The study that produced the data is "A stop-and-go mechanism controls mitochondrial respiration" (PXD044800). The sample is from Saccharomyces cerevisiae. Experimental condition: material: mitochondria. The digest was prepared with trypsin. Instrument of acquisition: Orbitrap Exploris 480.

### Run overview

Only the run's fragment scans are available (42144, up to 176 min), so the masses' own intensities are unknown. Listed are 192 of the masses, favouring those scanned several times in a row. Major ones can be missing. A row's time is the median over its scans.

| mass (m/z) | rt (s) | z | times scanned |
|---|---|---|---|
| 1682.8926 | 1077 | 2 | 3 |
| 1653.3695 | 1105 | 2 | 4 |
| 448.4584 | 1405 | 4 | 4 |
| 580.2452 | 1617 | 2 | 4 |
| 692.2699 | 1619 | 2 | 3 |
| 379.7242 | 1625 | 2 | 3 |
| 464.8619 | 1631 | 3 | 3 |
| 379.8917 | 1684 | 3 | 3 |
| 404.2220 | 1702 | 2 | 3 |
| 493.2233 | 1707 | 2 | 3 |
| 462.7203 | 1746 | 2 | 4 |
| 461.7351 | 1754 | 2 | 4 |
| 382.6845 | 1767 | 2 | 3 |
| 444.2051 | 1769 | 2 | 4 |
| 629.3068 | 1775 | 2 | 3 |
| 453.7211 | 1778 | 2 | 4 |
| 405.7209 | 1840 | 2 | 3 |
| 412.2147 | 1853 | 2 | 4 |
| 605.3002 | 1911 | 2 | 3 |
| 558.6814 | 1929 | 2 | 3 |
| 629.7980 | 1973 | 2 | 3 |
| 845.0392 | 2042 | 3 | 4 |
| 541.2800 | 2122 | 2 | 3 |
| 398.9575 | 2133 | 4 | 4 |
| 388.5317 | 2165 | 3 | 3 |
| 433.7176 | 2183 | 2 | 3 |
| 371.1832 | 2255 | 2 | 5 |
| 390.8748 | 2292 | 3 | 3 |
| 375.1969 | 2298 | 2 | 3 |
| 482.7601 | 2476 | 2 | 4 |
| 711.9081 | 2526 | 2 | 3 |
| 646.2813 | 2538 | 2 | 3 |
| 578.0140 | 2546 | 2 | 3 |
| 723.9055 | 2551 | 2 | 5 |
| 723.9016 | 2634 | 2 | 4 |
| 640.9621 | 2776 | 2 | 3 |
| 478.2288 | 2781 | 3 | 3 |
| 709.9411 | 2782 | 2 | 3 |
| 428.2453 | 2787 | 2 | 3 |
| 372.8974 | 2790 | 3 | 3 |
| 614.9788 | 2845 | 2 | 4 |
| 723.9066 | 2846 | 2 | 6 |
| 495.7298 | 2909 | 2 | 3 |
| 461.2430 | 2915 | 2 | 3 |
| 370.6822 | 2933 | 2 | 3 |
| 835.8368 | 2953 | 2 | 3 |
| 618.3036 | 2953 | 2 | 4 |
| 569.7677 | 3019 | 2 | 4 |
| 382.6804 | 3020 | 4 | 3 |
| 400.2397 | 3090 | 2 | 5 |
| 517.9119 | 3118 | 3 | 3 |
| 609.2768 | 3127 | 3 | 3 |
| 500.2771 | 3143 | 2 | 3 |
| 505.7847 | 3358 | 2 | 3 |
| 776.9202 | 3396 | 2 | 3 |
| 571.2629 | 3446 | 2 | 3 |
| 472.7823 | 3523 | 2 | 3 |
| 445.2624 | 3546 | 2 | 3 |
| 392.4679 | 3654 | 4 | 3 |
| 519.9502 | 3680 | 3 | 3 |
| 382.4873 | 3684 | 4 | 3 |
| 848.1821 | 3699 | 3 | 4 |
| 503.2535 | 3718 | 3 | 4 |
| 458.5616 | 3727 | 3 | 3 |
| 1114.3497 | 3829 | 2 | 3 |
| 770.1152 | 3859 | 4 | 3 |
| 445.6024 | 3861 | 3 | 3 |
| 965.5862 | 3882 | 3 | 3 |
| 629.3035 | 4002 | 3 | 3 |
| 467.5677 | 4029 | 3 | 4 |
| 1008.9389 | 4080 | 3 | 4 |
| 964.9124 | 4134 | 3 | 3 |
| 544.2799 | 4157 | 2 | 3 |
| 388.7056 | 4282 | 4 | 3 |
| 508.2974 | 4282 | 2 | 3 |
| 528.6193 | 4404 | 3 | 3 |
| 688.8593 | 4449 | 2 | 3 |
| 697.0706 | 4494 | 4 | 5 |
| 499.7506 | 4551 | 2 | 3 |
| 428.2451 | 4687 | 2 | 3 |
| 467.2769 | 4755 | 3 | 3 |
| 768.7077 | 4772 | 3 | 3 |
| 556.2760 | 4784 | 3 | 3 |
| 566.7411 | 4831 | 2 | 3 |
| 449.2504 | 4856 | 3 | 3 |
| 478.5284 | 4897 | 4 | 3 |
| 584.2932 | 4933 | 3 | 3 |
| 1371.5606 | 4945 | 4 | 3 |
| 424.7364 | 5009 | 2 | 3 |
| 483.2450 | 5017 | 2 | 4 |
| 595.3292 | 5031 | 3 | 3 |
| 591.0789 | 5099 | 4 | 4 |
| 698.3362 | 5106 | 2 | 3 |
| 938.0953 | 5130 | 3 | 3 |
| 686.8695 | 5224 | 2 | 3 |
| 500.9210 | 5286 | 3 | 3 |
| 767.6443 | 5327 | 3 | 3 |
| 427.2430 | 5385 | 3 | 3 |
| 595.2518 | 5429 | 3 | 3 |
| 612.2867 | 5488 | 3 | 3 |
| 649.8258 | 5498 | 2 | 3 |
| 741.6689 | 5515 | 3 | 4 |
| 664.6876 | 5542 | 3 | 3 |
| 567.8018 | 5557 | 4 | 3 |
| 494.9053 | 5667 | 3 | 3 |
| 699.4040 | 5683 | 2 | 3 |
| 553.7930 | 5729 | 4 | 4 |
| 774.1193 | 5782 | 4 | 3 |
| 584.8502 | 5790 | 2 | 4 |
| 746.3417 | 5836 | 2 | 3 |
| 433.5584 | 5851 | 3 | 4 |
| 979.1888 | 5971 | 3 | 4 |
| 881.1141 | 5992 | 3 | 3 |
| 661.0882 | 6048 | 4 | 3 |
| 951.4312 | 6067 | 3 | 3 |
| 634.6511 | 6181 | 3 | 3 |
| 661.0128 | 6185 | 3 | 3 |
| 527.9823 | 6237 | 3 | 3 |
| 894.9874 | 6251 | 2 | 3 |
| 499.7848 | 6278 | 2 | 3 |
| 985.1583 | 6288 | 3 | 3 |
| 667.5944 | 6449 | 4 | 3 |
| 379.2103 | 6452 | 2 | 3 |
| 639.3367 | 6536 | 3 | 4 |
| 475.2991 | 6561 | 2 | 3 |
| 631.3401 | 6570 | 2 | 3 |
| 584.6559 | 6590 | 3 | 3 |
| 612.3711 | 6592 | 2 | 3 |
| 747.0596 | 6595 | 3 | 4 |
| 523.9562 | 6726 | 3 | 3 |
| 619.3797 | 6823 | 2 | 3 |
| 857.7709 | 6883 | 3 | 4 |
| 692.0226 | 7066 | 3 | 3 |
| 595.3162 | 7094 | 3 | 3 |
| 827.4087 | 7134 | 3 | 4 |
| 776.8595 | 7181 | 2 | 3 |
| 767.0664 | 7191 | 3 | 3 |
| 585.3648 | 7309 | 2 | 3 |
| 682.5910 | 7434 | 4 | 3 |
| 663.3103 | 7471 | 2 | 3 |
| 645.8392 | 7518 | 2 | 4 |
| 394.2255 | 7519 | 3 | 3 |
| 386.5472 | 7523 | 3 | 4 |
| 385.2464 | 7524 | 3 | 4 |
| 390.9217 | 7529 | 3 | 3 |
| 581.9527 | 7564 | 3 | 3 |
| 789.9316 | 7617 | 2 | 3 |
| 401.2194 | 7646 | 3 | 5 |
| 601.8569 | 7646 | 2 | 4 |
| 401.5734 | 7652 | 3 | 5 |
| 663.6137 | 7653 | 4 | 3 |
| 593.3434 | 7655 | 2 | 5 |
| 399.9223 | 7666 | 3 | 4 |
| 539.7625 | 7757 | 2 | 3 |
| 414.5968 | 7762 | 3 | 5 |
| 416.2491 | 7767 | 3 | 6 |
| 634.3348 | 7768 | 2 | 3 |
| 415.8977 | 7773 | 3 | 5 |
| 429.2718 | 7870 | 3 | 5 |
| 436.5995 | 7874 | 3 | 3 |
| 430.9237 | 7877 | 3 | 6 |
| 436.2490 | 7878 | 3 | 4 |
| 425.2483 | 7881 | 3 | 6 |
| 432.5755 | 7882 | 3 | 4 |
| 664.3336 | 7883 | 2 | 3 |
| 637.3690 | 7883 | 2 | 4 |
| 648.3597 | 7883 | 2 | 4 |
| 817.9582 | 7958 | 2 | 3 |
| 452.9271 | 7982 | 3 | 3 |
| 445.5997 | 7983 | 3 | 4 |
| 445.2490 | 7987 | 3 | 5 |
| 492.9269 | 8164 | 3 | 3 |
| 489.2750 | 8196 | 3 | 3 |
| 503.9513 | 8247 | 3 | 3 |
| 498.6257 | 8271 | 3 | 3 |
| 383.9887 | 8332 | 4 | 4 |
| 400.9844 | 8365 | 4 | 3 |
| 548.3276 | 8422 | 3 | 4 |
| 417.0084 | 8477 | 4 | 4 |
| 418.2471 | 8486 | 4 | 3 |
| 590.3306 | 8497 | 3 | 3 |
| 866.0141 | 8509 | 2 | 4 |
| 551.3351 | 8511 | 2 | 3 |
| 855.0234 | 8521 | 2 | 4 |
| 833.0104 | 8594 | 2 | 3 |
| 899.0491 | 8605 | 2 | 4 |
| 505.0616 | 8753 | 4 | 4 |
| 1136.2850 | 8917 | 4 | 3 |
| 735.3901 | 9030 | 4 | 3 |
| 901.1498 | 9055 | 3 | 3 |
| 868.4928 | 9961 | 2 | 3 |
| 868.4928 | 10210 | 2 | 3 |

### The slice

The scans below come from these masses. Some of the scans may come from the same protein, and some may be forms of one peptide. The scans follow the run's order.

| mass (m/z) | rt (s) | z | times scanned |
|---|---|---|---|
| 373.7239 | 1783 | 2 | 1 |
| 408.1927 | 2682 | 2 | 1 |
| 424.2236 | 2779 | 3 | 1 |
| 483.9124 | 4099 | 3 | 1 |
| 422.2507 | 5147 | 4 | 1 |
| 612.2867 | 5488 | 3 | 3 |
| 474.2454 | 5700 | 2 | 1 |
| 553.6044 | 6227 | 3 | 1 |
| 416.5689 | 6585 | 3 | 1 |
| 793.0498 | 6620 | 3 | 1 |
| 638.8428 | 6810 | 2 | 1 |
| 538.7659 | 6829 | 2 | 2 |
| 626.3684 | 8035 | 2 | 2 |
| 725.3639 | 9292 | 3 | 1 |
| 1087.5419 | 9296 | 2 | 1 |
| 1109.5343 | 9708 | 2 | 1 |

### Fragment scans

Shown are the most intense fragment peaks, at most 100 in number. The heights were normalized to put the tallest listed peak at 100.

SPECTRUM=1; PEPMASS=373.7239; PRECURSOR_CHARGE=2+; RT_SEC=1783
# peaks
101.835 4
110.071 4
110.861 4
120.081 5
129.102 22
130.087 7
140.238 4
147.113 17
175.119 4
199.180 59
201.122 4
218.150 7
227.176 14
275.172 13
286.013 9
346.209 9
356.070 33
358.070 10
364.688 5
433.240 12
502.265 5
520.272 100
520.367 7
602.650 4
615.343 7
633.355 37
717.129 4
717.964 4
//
Interpretation: LLSSAGAK, very high, 99%
From: Cytochrome b-c1 complex subunit Rieske, mitochondrial (RIP1, P08067)
Peak labels:
m/z 129.102: y1-H2O
m/z 130.087: y1-NH3
m/z 147.113: y1
m/z 199.180: a2
m/z 201.122: y2-NH3
m/z 218.150: y2
m/z 227.176: b2
m/z 275.172: y3
m/z 346.209: y4
m/z 433.240: y5
m/z 502.265: y6-H2O
m/z 520.272: y6
m/z 615.343: y7-H2O
m/z 633.355: y7

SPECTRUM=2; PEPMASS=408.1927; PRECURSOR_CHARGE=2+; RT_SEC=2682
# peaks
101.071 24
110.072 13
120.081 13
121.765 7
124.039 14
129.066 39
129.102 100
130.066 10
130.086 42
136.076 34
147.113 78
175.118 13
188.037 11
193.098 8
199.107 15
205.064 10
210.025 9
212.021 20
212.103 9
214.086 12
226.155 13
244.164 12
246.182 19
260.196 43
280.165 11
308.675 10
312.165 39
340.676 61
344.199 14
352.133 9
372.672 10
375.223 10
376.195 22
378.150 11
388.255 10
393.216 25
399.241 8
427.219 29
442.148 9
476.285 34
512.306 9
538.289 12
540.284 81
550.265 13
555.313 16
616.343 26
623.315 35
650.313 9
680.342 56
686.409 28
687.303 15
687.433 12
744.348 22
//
Interpretation: AGM(+15.99)FM(+15.99)VK, very high, 99%
From: Protein ECM18 (ECM18, Q04623)
Peak labels:
m/z 101.071: a2
m/z 120.081: Imm-F
m/z 129.066: b2
m/z 129.102: y1-H2O
m/z 130.086: y1-NH3
m/z 147.113: y1
m/z 212.103: b3-CH4SO
m/z 246.182: y2
m/z 340.676: y6-CH4SO^2
m/z 352.133: int GM(+15.99)F
m/z 372.672: y6^2
m/z 376.195: y3-NH3
m/z 393.216: y3
m/z 442.148: int M(+15.99)FM(+15.99)
m/z 476.285: y4-CH4SO
m/z 540.284: y4
m/z 680.342: y6-CH4SO
m/z 744.348: y6

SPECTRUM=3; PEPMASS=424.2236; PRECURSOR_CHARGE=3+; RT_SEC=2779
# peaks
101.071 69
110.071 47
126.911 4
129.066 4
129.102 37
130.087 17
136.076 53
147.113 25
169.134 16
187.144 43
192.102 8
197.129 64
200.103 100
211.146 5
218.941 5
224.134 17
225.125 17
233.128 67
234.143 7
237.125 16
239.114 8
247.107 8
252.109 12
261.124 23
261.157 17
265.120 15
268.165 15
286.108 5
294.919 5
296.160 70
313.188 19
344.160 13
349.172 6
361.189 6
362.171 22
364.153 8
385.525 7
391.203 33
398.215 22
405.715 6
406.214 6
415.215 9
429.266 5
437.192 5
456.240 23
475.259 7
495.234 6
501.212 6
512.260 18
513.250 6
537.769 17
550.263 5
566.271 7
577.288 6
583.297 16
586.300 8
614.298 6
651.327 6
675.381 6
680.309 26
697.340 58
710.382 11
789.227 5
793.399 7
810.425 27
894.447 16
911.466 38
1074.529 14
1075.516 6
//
Interpretation: VPYTINANHNK, very high, 99%
From: Protein ECM18 (ECM18, Q04623)
Peak labels:
m/z 110.071: Imm-H
m/z 129.102: y1-H2O
m/z 130.087: y1-NH3
m/z 136.076: Imm-Y
m/z 147.113: y1
m/z 169.134: a2
m/z 197.129: b2
m/z 233.128: int PY-CO
m/z 237.125: int YT-CO
m/z 247.107: int YT-H2O
m/z 252.109: int NH
m/z 261.124: int PY
m/z 261.157: y2
m/z 265.120: int YT
m/z 344.160: int PYT-H2O
m/z 349.172: y6^2
m/z 362.171: int PYT
m/z 391.203: y10^3
m/z 398.215: y3
m/z 405.715: y7^2
m/z 406.214: y7^2 iso1
m/z 437.192: int NANH
m/z 456.240: y8^2
m/z 475.259: int PYTI
m/z 495.234: y4-NH3
m/z 512.260: y4
m/z 537.769: y9^2
m/z 566.271: y5-NH3
m/z 577.288: y10-H2O^2
m/z 583.297: y5
m/z 586.300: y10^2
m/z 680.309: y6-NH3
m/z 697.340: y6
m/z 793.399: y7-NH3
m/z 810.425: y7
m/z 894.447: y8-NH3
m/z 911.466: y8
m/z 1074.529: y9

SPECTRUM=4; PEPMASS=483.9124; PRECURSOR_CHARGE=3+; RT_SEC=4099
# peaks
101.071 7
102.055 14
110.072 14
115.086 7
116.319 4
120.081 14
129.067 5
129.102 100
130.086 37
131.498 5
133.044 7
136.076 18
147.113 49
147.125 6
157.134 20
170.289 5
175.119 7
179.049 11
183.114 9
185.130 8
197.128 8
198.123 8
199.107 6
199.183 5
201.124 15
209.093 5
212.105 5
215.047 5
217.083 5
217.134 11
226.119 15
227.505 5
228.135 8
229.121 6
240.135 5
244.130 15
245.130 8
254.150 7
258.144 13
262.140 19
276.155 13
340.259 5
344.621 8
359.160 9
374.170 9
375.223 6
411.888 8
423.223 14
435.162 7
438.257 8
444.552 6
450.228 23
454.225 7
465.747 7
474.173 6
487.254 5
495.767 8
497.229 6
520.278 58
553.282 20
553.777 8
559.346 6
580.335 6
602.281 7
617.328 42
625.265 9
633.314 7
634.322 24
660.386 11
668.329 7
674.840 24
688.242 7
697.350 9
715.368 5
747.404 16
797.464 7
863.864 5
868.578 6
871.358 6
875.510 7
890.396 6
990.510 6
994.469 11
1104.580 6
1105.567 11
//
Interpretation: IAC(+57.02)GSYHTLAIDK as its M+1 isotope, very high, 99%
From: Protein FMP25, mitochondrial (FMP25, Q08023)
Peak labels:
m/z 110.072: Imm-H
m/z 129.102: y1-H2O
m/z 130.086: y1-NH3
m/z 133.044: Imm-C(cam)
m/z 136.076: Imm-Y
m/z 147.113: y1
m/z 157.134: a2
m/z 185.130: b2
m/z 244.130: y2-H2O
m/z 262.140: y2
m/z 375.223: y3
m/z 559.346: y5
m/z 660.386: y6
m/z 668.329: y12^2
m/z 797.464: y7
m/z 890.396: b8
m/z 1104.580: y10

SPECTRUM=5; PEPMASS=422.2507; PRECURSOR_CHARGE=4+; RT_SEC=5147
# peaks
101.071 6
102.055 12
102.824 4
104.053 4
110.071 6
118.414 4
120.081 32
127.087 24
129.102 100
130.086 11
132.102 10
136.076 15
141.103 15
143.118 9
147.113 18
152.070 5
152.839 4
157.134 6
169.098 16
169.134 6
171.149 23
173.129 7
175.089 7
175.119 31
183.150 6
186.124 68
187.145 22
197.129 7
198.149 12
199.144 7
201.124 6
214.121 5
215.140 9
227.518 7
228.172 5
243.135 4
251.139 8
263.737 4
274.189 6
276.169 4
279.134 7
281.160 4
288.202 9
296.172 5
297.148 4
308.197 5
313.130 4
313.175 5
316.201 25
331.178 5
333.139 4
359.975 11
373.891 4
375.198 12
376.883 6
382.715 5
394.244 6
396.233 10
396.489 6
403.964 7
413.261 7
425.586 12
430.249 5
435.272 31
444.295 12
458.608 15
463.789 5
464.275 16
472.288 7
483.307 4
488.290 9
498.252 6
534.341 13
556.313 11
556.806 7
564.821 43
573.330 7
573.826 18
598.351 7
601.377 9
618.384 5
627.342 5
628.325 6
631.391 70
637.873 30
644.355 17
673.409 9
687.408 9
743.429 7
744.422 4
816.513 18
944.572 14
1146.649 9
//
Interpretation: NVVVKW(+15.99)QGKPVFIR, high, 90%
From: Cytochrome b-c1 complex subunit Rieske, mitochondrial (RIP1, P08067)
Peak labels:
m/z 101.071: Imm-Q
m/z 120.081: Imm-F
m/z 175.119: y1
m/z 186.124: a2
m/z 214.121: b2
m/z 288.202: y2
m/z 316.201: y5^2
m/z 394.244: b4-H2O
m/z 425.586: y10^3
m/z 430.249: int VKW(+15.99)
m/z 435.272: y3
m/z 458.608: y11^3
m/z 464.275: y8-NH3^2
m/z 534.341: y4
m/z 573.826: y9^2
m/z 631.391: y5
m/z 637.873: y10^2
m/z 687.408: y11^2
m/z 816.513: y7
m/z 944.572: y8
m/z 1146.649: y9

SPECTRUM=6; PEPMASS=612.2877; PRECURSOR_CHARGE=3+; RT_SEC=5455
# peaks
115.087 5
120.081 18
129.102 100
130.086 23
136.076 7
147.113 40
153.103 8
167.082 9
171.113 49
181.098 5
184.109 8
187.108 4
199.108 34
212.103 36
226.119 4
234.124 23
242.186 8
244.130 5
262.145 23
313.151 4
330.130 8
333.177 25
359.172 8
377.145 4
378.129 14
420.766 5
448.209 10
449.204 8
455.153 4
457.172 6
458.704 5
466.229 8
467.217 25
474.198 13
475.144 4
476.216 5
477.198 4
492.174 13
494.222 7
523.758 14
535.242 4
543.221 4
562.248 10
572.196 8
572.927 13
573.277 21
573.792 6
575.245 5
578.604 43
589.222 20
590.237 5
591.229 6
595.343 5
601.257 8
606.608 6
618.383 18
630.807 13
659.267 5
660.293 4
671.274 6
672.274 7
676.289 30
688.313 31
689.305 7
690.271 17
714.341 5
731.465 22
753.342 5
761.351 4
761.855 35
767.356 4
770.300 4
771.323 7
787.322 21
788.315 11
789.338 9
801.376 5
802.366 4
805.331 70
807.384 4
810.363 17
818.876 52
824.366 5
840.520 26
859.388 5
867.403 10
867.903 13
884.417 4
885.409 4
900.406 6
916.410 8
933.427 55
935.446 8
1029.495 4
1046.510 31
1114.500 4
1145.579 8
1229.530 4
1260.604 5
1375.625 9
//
Interpretation: TPNFDDVLKENNDADK, very high, 99%
From: Cytochrome b-c1 complex subunit Rieske, mitochondrial (RIP1, P08067)
Peak labels:
m/z 120.081: Imm-F
m/z 129.102: y1-H2O
m/z 130.086: y1-NH3
m/z 147.113: y1
m/z 171.113: a2
m/z 181.098: b2-H2O
m/z 184.109: int PN-CO
m/z 199.108: b2
m/z 212.103: int PN
m/z 242.186: int LK
m/z 244.130: y2-H2O
m/z 313.151: b3
m/z 330.130: int DDV
m/z 333.177: y3
m/z 359.172: int PNF
m/z 377.145: int NFD
m/z 378.129: int FDD
m/z 458.704: y8-NH3^2
m/z 467.217: y8^2
m/z 474.198: int PNFD
m/z 477.198: int FDDV
m/z 492.174: int NFDD
m/z 523.758: y9^2
m/z 562.248: y5
m/z 575.245: b5
m/z 578.604: y15^3
m/z 589.222: int PNFDD
m/z 606.608: precursor-NH3^3
m/z 630.807: y11^2
m/z 659.267: y6-NH3
m/z 676.289: y6
m/z 688.313: y12^2
m/z 690.271: b6
m/z 753.342: y13-NH3^2
m/z 761.351: a7
m/z 761.855: y13^2
m/z 771.323: b7-H2O
m/z 787.322: y7-H2O
m/z 789.338: b7
m/z 805.331: y7
m/z 810.363: y14-NH3^2
m/z 818.876: y14^2
m/z 867.403: y15^2
m/z 867.903: y15^2 iso1
m/z 884.417: b8-H2O
m/z 933.427: y8
m/z 1046.510: y9
m/z 1145.579: y10
m/z 1260.604: y11
m/z 1375.625: y12

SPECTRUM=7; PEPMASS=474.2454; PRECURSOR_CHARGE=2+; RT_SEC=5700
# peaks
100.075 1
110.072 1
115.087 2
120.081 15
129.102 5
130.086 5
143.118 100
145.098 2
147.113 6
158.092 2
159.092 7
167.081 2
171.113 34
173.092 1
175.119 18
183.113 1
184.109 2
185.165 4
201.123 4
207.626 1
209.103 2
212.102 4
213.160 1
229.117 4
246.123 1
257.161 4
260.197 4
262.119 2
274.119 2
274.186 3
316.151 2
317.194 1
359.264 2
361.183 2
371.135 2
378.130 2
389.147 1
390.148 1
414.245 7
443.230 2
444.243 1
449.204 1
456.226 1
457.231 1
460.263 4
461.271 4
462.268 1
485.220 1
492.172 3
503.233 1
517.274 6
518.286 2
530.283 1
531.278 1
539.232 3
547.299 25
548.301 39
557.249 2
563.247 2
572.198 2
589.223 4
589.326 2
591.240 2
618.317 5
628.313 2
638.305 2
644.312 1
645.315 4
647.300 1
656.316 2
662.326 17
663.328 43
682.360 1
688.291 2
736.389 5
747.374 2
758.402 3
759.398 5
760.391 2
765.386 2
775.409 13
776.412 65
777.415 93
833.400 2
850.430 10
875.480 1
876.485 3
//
Interpretation: PNFDDVLK, moderate, 80%
From: Cytochrome b-c1 complex subunit Rieske, mitochondrial (RIP1, P08067), if the peptide is right
Peak labels:
m/z 120.081: Imm-F
m/z 129.102: y1-H2O
m/z 130.086: y1-NH3
m/z 147.113: y1
m/z 184.109: a2
m/z 212.102: b2
m/z 260.197: y2
m/z 359.264: y3
m/z 572.198: b5-NH3
m/z 589.223: b5
m/z 589.326: y5
m/z 688.291: b6
m/z 736.389: y6
m/z 833.400: y7-NH3
m/z 850.430: y7

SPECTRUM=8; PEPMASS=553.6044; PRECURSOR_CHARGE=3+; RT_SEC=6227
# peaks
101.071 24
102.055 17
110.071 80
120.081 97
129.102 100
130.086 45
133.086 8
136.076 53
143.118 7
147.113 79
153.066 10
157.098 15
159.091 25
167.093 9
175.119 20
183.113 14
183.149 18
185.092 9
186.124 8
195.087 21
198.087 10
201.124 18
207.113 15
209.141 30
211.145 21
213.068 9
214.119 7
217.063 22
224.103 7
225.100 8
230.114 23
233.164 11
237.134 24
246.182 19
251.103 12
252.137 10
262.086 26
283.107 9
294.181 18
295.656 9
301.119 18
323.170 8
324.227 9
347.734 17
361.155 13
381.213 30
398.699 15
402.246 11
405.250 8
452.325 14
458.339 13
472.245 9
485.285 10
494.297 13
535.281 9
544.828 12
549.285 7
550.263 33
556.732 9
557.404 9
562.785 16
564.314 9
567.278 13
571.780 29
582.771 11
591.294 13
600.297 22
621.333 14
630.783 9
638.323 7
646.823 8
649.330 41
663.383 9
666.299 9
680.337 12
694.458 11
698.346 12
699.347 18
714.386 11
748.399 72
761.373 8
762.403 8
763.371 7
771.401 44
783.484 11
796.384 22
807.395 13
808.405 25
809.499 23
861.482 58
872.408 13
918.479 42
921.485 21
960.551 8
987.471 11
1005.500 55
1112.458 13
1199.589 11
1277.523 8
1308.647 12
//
Interpretation: M(+15.99)NVVGHSFGGYLSFK, very high, 99%
From: Protein ECM18 (ECM18, Q04623)
Peak labels:
m/z 110.071: Imm-H
m/z 120.081: Imm-F
m/z 129.102: y1-H2O
m/z 130.086: y1-NH3
m/z 136.076: Imm-Y
m/z 147.113: y1
m/z 198.087: b2-CH4SO
m/z 262.086: b2
m/z 294.181: y2
m/z 361.155: b3
m/z 381.213: y3
m/z 494.297: y4
m/z 562.785: y10-H2O^2
m/z 571.780: y10^2
m/z 591.294: y11-H2O^2
m/z 600.297: y11^2
m/z 714.386: y6
m/z 771.401: y7
m/z 918.479: y8
m/z 1005.500: y9
m/z 1199.589: y11

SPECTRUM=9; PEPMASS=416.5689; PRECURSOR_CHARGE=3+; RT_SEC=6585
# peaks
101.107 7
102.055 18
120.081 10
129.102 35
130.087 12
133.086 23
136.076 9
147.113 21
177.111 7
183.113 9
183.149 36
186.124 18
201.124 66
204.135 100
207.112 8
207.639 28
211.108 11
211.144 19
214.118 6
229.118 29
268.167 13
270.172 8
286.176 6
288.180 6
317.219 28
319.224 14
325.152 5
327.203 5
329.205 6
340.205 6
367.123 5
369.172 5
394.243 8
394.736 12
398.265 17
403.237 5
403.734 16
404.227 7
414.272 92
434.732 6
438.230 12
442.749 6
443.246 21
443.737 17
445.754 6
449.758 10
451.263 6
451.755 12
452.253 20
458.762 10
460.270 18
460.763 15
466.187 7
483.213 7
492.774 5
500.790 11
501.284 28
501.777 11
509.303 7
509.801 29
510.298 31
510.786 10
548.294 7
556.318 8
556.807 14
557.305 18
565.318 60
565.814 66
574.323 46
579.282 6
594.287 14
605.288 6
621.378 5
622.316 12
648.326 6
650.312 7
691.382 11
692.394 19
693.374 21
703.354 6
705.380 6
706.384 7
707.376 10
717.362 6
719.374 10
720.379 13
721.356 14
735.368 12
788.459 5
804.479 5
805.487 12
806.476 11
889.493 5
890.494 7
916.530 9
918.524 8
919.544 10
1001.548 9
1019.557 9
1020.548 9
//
Interpretation: unknown

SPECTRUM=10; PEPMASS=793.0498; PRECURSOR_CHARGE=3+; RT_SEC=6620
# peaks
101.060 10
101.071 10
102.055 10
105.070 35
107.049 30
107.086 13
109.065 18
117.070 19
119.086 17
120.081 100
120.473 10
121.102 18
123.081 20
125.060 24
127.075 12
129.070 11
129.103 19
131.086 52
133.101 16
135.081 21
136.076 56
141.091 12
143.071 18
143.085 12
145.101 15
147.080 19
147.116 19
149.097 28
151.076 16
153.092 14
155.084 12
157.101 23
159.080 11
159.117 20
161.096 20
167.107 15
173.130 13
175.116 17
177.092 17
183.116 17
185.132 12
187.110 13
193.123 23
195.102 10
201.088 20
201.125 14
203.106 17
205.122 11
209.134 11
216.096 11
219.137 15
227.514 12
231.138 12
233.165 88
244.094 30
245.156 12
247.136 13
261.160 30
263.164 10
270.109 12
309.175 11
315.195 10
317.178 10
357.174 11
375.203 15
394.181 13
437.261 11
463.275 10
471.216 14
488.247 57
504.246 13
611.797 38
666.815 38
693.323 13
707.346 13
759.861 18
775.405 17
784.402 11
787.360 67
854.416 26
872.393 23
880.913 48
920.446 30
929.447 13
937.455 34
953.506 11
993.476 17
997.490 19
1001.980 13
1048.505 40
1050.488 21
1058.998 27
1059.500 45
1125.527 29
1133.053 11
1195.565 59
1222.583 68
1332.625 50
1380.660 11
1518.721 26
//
Interpretation: LFNEINQWHFQNENTSTVR, very high, 99%
From: Protein ECM18 (ECM18, Q04623)
Peak labels:
m/z 101.071: Imm-Q
m/z 102.055: Imm-E
m/z 120.081: Imm-F
m/z 175.116: y1
m/z 233.165: a2
m/z 261.160: b2
m/z 375.203: b3
m/z 471.216: int WHF
m/z 504.246: b4
m/z 666.815: y11^2
m/z 759.861: y12^2
m/z 872.393: y14-NH3^2
m/z 880.913: y14^2
m/z 920.446: y8
m/z 937.455: y15^2
m/z 1001.980: y16^2
m/z 1048.505: y9
m/z 1050.488: y17-NH3^2
m/z 1058.998: y17^2
m/z 1059.500: y17^2 iso1
m/z 1195.565: y10
m/z 1332.625: y11
m/z 1518.721: y12

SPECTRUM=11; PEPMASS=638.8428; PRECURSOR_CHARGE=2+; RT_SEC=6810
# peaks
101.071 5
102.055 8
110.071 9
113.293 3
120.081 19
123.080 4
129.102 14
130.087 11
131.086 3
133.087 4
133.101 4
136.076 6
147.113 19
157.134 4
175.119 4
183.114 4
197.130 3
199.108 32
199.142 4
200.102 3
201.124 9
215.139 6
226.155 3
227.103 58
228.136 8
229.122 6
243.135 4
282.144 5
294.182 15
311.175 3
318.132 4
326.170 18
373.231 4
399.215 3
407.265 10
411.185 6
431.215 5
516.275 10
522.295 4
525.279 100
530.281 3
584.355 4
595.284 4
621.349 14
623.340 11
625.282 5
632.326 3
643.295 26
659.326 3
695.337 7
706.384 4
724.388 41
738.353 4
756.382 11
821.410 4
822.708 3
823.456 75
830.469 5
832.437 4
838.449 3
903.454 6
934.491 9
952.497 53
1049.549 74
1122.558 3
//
Interpretation: GGIPEVTTDIFK, very high, 99%
From: Protein ECM18 (ECM18, Q04623)
Peak labels:
m/z 102.055: Imm-E
m/z 120.081: Imm-F
m/z 129.102: y1-H2O
m/z 130.087: y1-NH3
m/z 147.113: y1
m/z 183.114: int VT-H2O
m/z 199.108: int PE-CO
m/z 201.124: int VT
m/z 227.103: int PE
m/z 228.136: b3
m/z 294.182: y2
m/z 318.132: int TTD
m/z 326.170: int PEV
m/z 407.265: y3
m/z 431.215: int EVTT
m/z 516.275: y9-H2O^2
m/z 522.295: y4
m/z 525.279: y9^2
m/z 623.340: y5
m/z 643.295: int PEVTTD
m/z 706.384: y6-H2O
m/z 724.388: y6
m/z 823.456: y7
m/z 934.491: y8-H2O
m/z 952.497: y8
m/z 1049.549: y9

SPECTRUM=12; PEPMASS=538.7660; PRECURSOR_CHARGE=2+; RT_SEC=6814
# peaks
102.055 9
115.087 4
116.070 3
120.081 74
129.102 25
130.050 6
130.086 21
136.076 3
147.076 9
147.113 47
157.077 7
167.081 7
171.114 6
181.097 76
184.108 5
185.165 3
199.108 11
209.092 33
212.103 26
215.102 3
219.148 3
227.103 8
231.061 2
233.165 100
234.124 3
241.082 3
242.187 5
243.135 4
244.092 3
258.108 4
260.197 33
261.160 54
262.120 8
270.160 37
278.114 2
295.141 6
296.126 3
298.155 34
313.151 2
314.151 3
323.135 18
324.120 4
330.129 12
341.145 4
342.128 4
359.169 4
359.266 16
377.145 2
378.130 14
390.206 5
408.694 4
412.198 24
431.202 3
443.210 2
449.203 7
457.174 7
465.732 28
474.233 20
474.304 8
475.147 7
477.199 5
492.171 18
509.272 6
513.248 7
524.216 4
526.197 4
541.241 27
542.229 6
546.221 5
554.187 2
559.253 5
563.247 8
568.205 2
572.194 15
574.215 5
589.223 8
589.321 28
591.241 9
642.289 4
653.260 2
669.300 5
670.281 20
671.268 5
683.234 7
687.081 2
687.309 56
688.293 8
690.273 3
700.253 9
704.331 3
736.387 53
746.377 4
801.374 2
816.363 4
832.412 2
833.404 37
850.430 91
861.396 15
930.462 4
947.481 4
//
Interpretation: (+27.99)-TPNFDDVLK, high, 85%; else T(+27.99)PNFDDVLK, very low, 5%
Same sequence; the site is what is uncertain.
From: Cytochrome b-c1 complex subunit Rieske, mitochondrial (RIP1, P08067)
Peak labels (first sequence):
m/z 102.055: a1
m/z 120.081: Imm-F
m/z 129.102: y1-H2O
m/z 130.050: b1
m/z 130.086: y1-NH3
m/z 147.113: y1
m/z 199.108: a2
m/z 209.092: b2-H2O
m/z 227.103: b2
m/z 242.187: y2-H2O
m/z 260.197: y2
m/z 313.151: a3
m/z 323.135: b3-H2O
m/z 324.120: b3-NH3
m/z 330.129: int DDV
m/z 341.145: b3
m/z 359.169: int PNF
m/z 359.266: y3
m/z 377.145: int NFD
m/z 378.130: int FDD
m/z 465.732: y8-NH3^2
m/z 477.199: int FDDV
m/z 492.171: int NFDD
m/z 589.223: int PNFDD
m/z 589.321: y5
m/z 688.293: int PNFDDV
m/z 700.253: b6-H2O
m/z 736.387: y6
m/z 832.412: y7-H2O
m/z 833.404: y7-NH3
m/z 850.430: y7
m/z 930.462: y8-NH3
m/z 947.481: y8

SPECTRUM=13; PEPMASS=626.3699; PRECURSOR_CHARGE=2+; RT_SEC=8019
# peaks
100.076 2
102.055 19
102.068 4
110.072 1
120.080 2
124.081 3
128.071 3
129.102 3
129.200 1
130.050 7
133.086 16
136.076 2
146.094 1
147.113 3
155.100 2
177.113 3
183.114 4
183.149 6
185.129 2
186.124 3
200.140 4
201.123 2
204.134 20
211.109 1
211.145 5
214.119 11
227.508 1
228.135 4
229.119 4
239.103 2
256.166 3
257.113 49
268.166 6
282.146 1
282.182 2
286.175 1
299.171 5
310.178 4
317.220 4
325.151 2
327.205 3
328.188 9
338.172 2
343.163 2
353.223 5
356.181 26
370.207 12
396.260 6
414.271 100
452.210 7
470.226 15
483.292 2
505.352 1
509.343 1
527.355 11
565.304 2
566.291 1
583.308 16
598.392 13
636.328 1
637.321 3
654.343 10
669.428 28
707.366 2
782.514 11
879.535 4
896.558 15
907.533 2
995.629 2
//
Interpretation: (+27.99)-VEVNLAAIPLGK, high, 85%
From: Cytochrome b-c1 complex subunit Rieske, mitochondrial (RIP1, P08067)
Peak labels:
m/z 100.076: a1
m/z 102.055: Imm-E
m/z 128.071: b1
m/z 129.102: y1-H2O
m/z 147.113: y1
m/z 183.149: int IP-CO
m/z 185.129: int LA
m/z 186.124: y2-H2O
m/z 200.140: int NL-CO
m/z 204.134: y2
m/z 211.145: int IP
m/z 214.119: int VN
m/z 228.135: int NL
m/z 229.119: a2
m/z 239.103: b2-H2O
m/z 256.166: int LAA
m/z 257.113: b2
m/z 268.166: int PLG
m/z 282.182: int AIP
m/z 299.171: int NLA
m/z 317.220: y3
m/z 325.151: int EVN-H2O
m/z 327.205: int VNL
m/z 328.188: a3
m/z 338.172: b3-H2O
m/z 343.163: int EVN
m/z 356.181: b3
m/z 370.207: int NLAA
m/z 396.260: y4-H2O
m/z 414.271: y4
m/z 452.210: b4-H2O
m/z 470.226: b4
m/z 527.355: y5
m/z 565.304: b5-H2O
m/z 583.308: b5
m/z 598.392: y6
m/z 637.321: b6-NH3
m/z 654.343: b6
m/z 669.428: y7
m/z 707.366: b7-H2O
m/z 782.514: y8
m/z 879.535: y9-NH3
m/z 896.558: y9
m/z 995.629: y10

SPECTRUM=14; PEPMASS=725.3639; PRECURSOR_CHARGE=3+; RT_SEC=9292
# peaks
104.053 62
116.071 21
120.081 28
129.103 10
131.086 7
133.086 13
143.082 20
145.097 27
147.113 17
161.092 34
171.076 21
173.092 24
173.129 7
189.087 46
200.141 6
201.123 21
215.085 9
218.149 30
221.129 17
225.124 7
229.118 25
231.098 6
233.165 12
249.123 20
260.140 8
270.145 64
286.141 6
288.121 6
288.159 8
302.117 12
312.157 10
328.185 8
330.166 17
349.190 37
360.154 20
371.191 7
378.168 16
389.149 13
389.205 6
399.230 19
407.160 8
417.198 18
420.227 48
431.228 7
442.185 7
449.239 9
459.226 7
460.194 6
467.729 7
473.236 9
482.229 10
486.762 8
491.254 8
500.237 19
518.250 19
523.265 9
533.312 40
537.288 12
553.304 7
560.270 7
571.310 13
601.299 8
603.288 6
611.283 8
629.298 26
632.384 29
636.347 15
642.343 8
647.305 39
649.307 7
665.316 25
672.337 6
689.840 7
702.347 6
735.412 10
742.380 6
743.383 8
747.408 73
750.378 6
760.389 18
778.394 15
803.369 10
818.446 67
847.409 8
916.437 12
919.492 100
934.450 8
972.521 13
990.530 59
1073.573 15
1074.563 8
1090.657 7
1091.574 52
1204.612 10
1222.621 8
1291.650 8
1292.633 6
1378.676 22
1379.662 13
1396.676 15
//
Interpretation: STVETFISSMTATADVLAMAK, very high, 99%
From: Cytochrome b-c1 complex subunit Rieske, mitochondrial (RIP1, P08067)
Peak labels:
m/z 104.053: Imm-M
m/z 120.081: Imm-F
m/z 129.103: y1-H2O
m/z 145.097: int TA-CO
m/z 147.113: y1
m/z 161.092: a2
m/z 171.076: b2-H2O
m/z 173.092: int TA
m/z 189.087: b2
m/z 200.141: y2-H2O
m/z 201.123: y2-NH3
m/z 218.149: y2
m/z 221.129: int TF-CO
m/z 229.118: int VE
m/z 231.098: int ET
m/z 249.123: int TF
m/z 270.145: b3-H2O
m/z 286.141: int ADV
m/z 288.121: int TAD
m/z 288.159: b3
m/z 312.157: int TVE-H2O
m/z 328.185: int DVL
m/z 330.166: int TVE
m/z 349.190: y3
m/z 360.154: int ETF-H2O
m/z 378.168: int ETF
m/z 389.205: a4
m/z 407.160: int SSMT
m/z 417.198: b4
m/z 420.227: y4
m/z 449.239: int TFIS
m/z 486.762: y10-H2O^2
m/z 491.254: int ETFI
m/z 500.237: b5-H2O
m/z 518.250: b5
m/z 533.312: y5
m/z 537.288: y11-H2O^2
m/z 632.384: y6
m/z 647.305: b6-H2O
m/z 665.316: b6
m/z 689.840: y14-H2O^2
m/z 747.408: y7
m/z 760.389: b7-H2O
m/z 778.394: b7
m/z 818.446: y8
m/z 919.492: y9
m/z 934.450: b9-H2O
m/z 972.521: y10-H2O
m/z 990.530: y10
m/z 1073.573: y11-H2O
m/z 1074.563: y11-NH3
m/z 1091.574: y11
m/z 1204.612: y12-H2O
m/z 1222.621: y12
m/z 1291.650: y13-H2O
m/z 1292.633: y13-NH3
m/z 1378.676: y14-H2O
m/z 1379.662: y14-NH3
m/z 1396.676: y14

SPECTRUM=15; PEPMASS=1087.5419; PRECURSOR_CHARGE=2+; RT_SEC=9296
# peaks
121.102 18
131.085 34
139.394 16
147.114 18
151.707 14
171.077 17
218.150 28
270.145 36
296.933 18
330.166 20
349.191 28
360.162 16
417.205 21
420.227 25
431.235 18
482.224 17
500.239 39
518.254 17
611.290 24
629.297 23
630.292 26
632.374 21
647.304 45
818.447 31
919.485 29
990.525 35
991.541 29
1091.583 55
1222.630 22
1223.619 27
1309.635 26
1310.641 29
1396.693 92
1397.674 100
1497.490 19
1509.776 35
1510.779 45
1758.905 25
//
Same neutral mass as scan 14, in a different charge state and at about the same time. Recurring here: that scan's y4, y6, y8, y9, y10, y11, y12 and y14.
Interpretation: STVETFISSMTATADVLAMAK, very high, 99%
From: Cytochrome b-c1 complex subunit Rieske, mitochondrial (RIP1, P08067)
Peak labels:
m/z 147.114: y1
m/z 171.077: b2-H2O
m/z 218.150: y2
m/z 270.145: b3-H2O
m/z 330.166: int TVE
m/z 349.191: y3
m/z 417.205: b4
m/z 420.227: y4
m/z 500.239: b5-H2O
m/z 518.254: b5
m/z 632.374: y6
m/z 647.304: b6-H2O
m/z 818.447: y8
m/z 919.485: y9
m/z 990.525: y10
m/z 1091.583: y11
m/z 1222.630: y12
m/z 1309.635: y13
m/z 1310.641: y13 iso1
m/z 1396.693: y14
m/z 1509.776: y15
m/z 1510.779: y15 iso1

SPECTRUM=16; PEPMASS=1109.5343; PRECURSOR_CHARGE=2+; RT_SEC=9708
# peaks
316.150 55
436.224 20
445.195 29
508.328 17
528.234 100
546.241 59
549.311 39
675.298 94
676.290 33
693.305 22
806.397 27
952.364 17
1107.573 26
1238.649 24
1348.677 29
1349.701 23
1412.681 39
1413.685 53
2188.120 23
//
Interpretation: (+27.99)-STVETFISSMTATADVLAM(+15.99)AK, low, 40%
From: Cytochrome b-c1 complex subunit Rieske, mitochondrial (RIP1, P08067), if the peptide is right
Peak labels:
m/z 316.150: b3
m/z 436.224: y4
m/z 445.195: b4
m/z 528.234: b5-H2O
m/z 546.241: b5
m/z 549.311: y5
m/z 675.298: b6-H2O
m/z 693.305: b6
m/z 806.397: b7
m/z 1107.573: y11
m/z 1348.677: y14-CH4SO
m/z 1412.681: y14
m/z 1413.685: y14 iso1

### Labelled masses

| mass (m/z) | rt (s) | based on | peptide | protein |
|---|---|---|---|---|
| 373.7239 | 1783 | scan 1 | LLSSAGAK | RIP1 |
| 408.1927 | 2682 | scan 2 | AGM(+15.99)FM(+15.99)VK | ECM18 |
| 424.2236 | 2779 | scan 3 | VPYTINANHNK | ECM18 |
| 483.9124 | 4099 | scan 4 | IAC(+57.02)GSYHTLAIDK as its M+1 isotope | FMP25 |
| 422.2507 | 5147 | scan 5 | NVVVKW(+15.99)QGKPVFIR | RIP1 |
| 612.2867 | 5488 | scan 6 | TPNFDDVLKENNDADK | RIP1 |
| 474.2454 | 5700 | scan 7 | PNFDDVLK (uncertain) | RIP1, if the peptide is right |
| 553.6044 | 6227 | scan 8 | M(+15.99)NVVGHSFGGYLSFK | ECM18 |
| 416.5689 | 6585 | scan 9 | not assigned | - |
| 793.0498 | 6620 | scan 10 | LFNEINQWHFQNENTSTVR | ECM18 |
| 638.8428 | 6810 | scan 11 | GGIPEVTTDIFK | ECM18 |
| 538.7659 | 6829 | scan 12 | (+27.99)-TPNFDDVLK (site uncertain) | RIP1 |
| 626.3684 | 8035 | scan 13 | (+27.99)-VEVNLAAIPLGK | RIP1 |
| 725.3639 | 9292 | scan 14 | STVETFISSMTATADVLAMAK | RIP1 |
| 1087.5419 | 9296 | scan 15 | STVETFISSMTATADVLAMAK | RIP1 |
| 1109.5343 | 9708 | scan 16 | (+27.99)-STVETFISSMTATADVLAM(+15.99)AK (only a guess) | RIP1, if the peptide is right |

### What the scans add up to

- Scans 1, 5, 6, 12, 13, 14 and 15: 6 peptides of Cytochrome b-c1 complex subunit Rieske, mitochondrial (RIP1, P08067). These scans cover residues 36-51 and 65-119 of its 215 residues. Scans 7 and 16 may belong here too.
- Scans 2, 3, 8, 10 and 11: 5 peptides of Protein ECM18 (ECM18, Q04623). These scans cover residues 108-126, 194-204, 230-244, 350-361 and 400-406 of its 453 residues.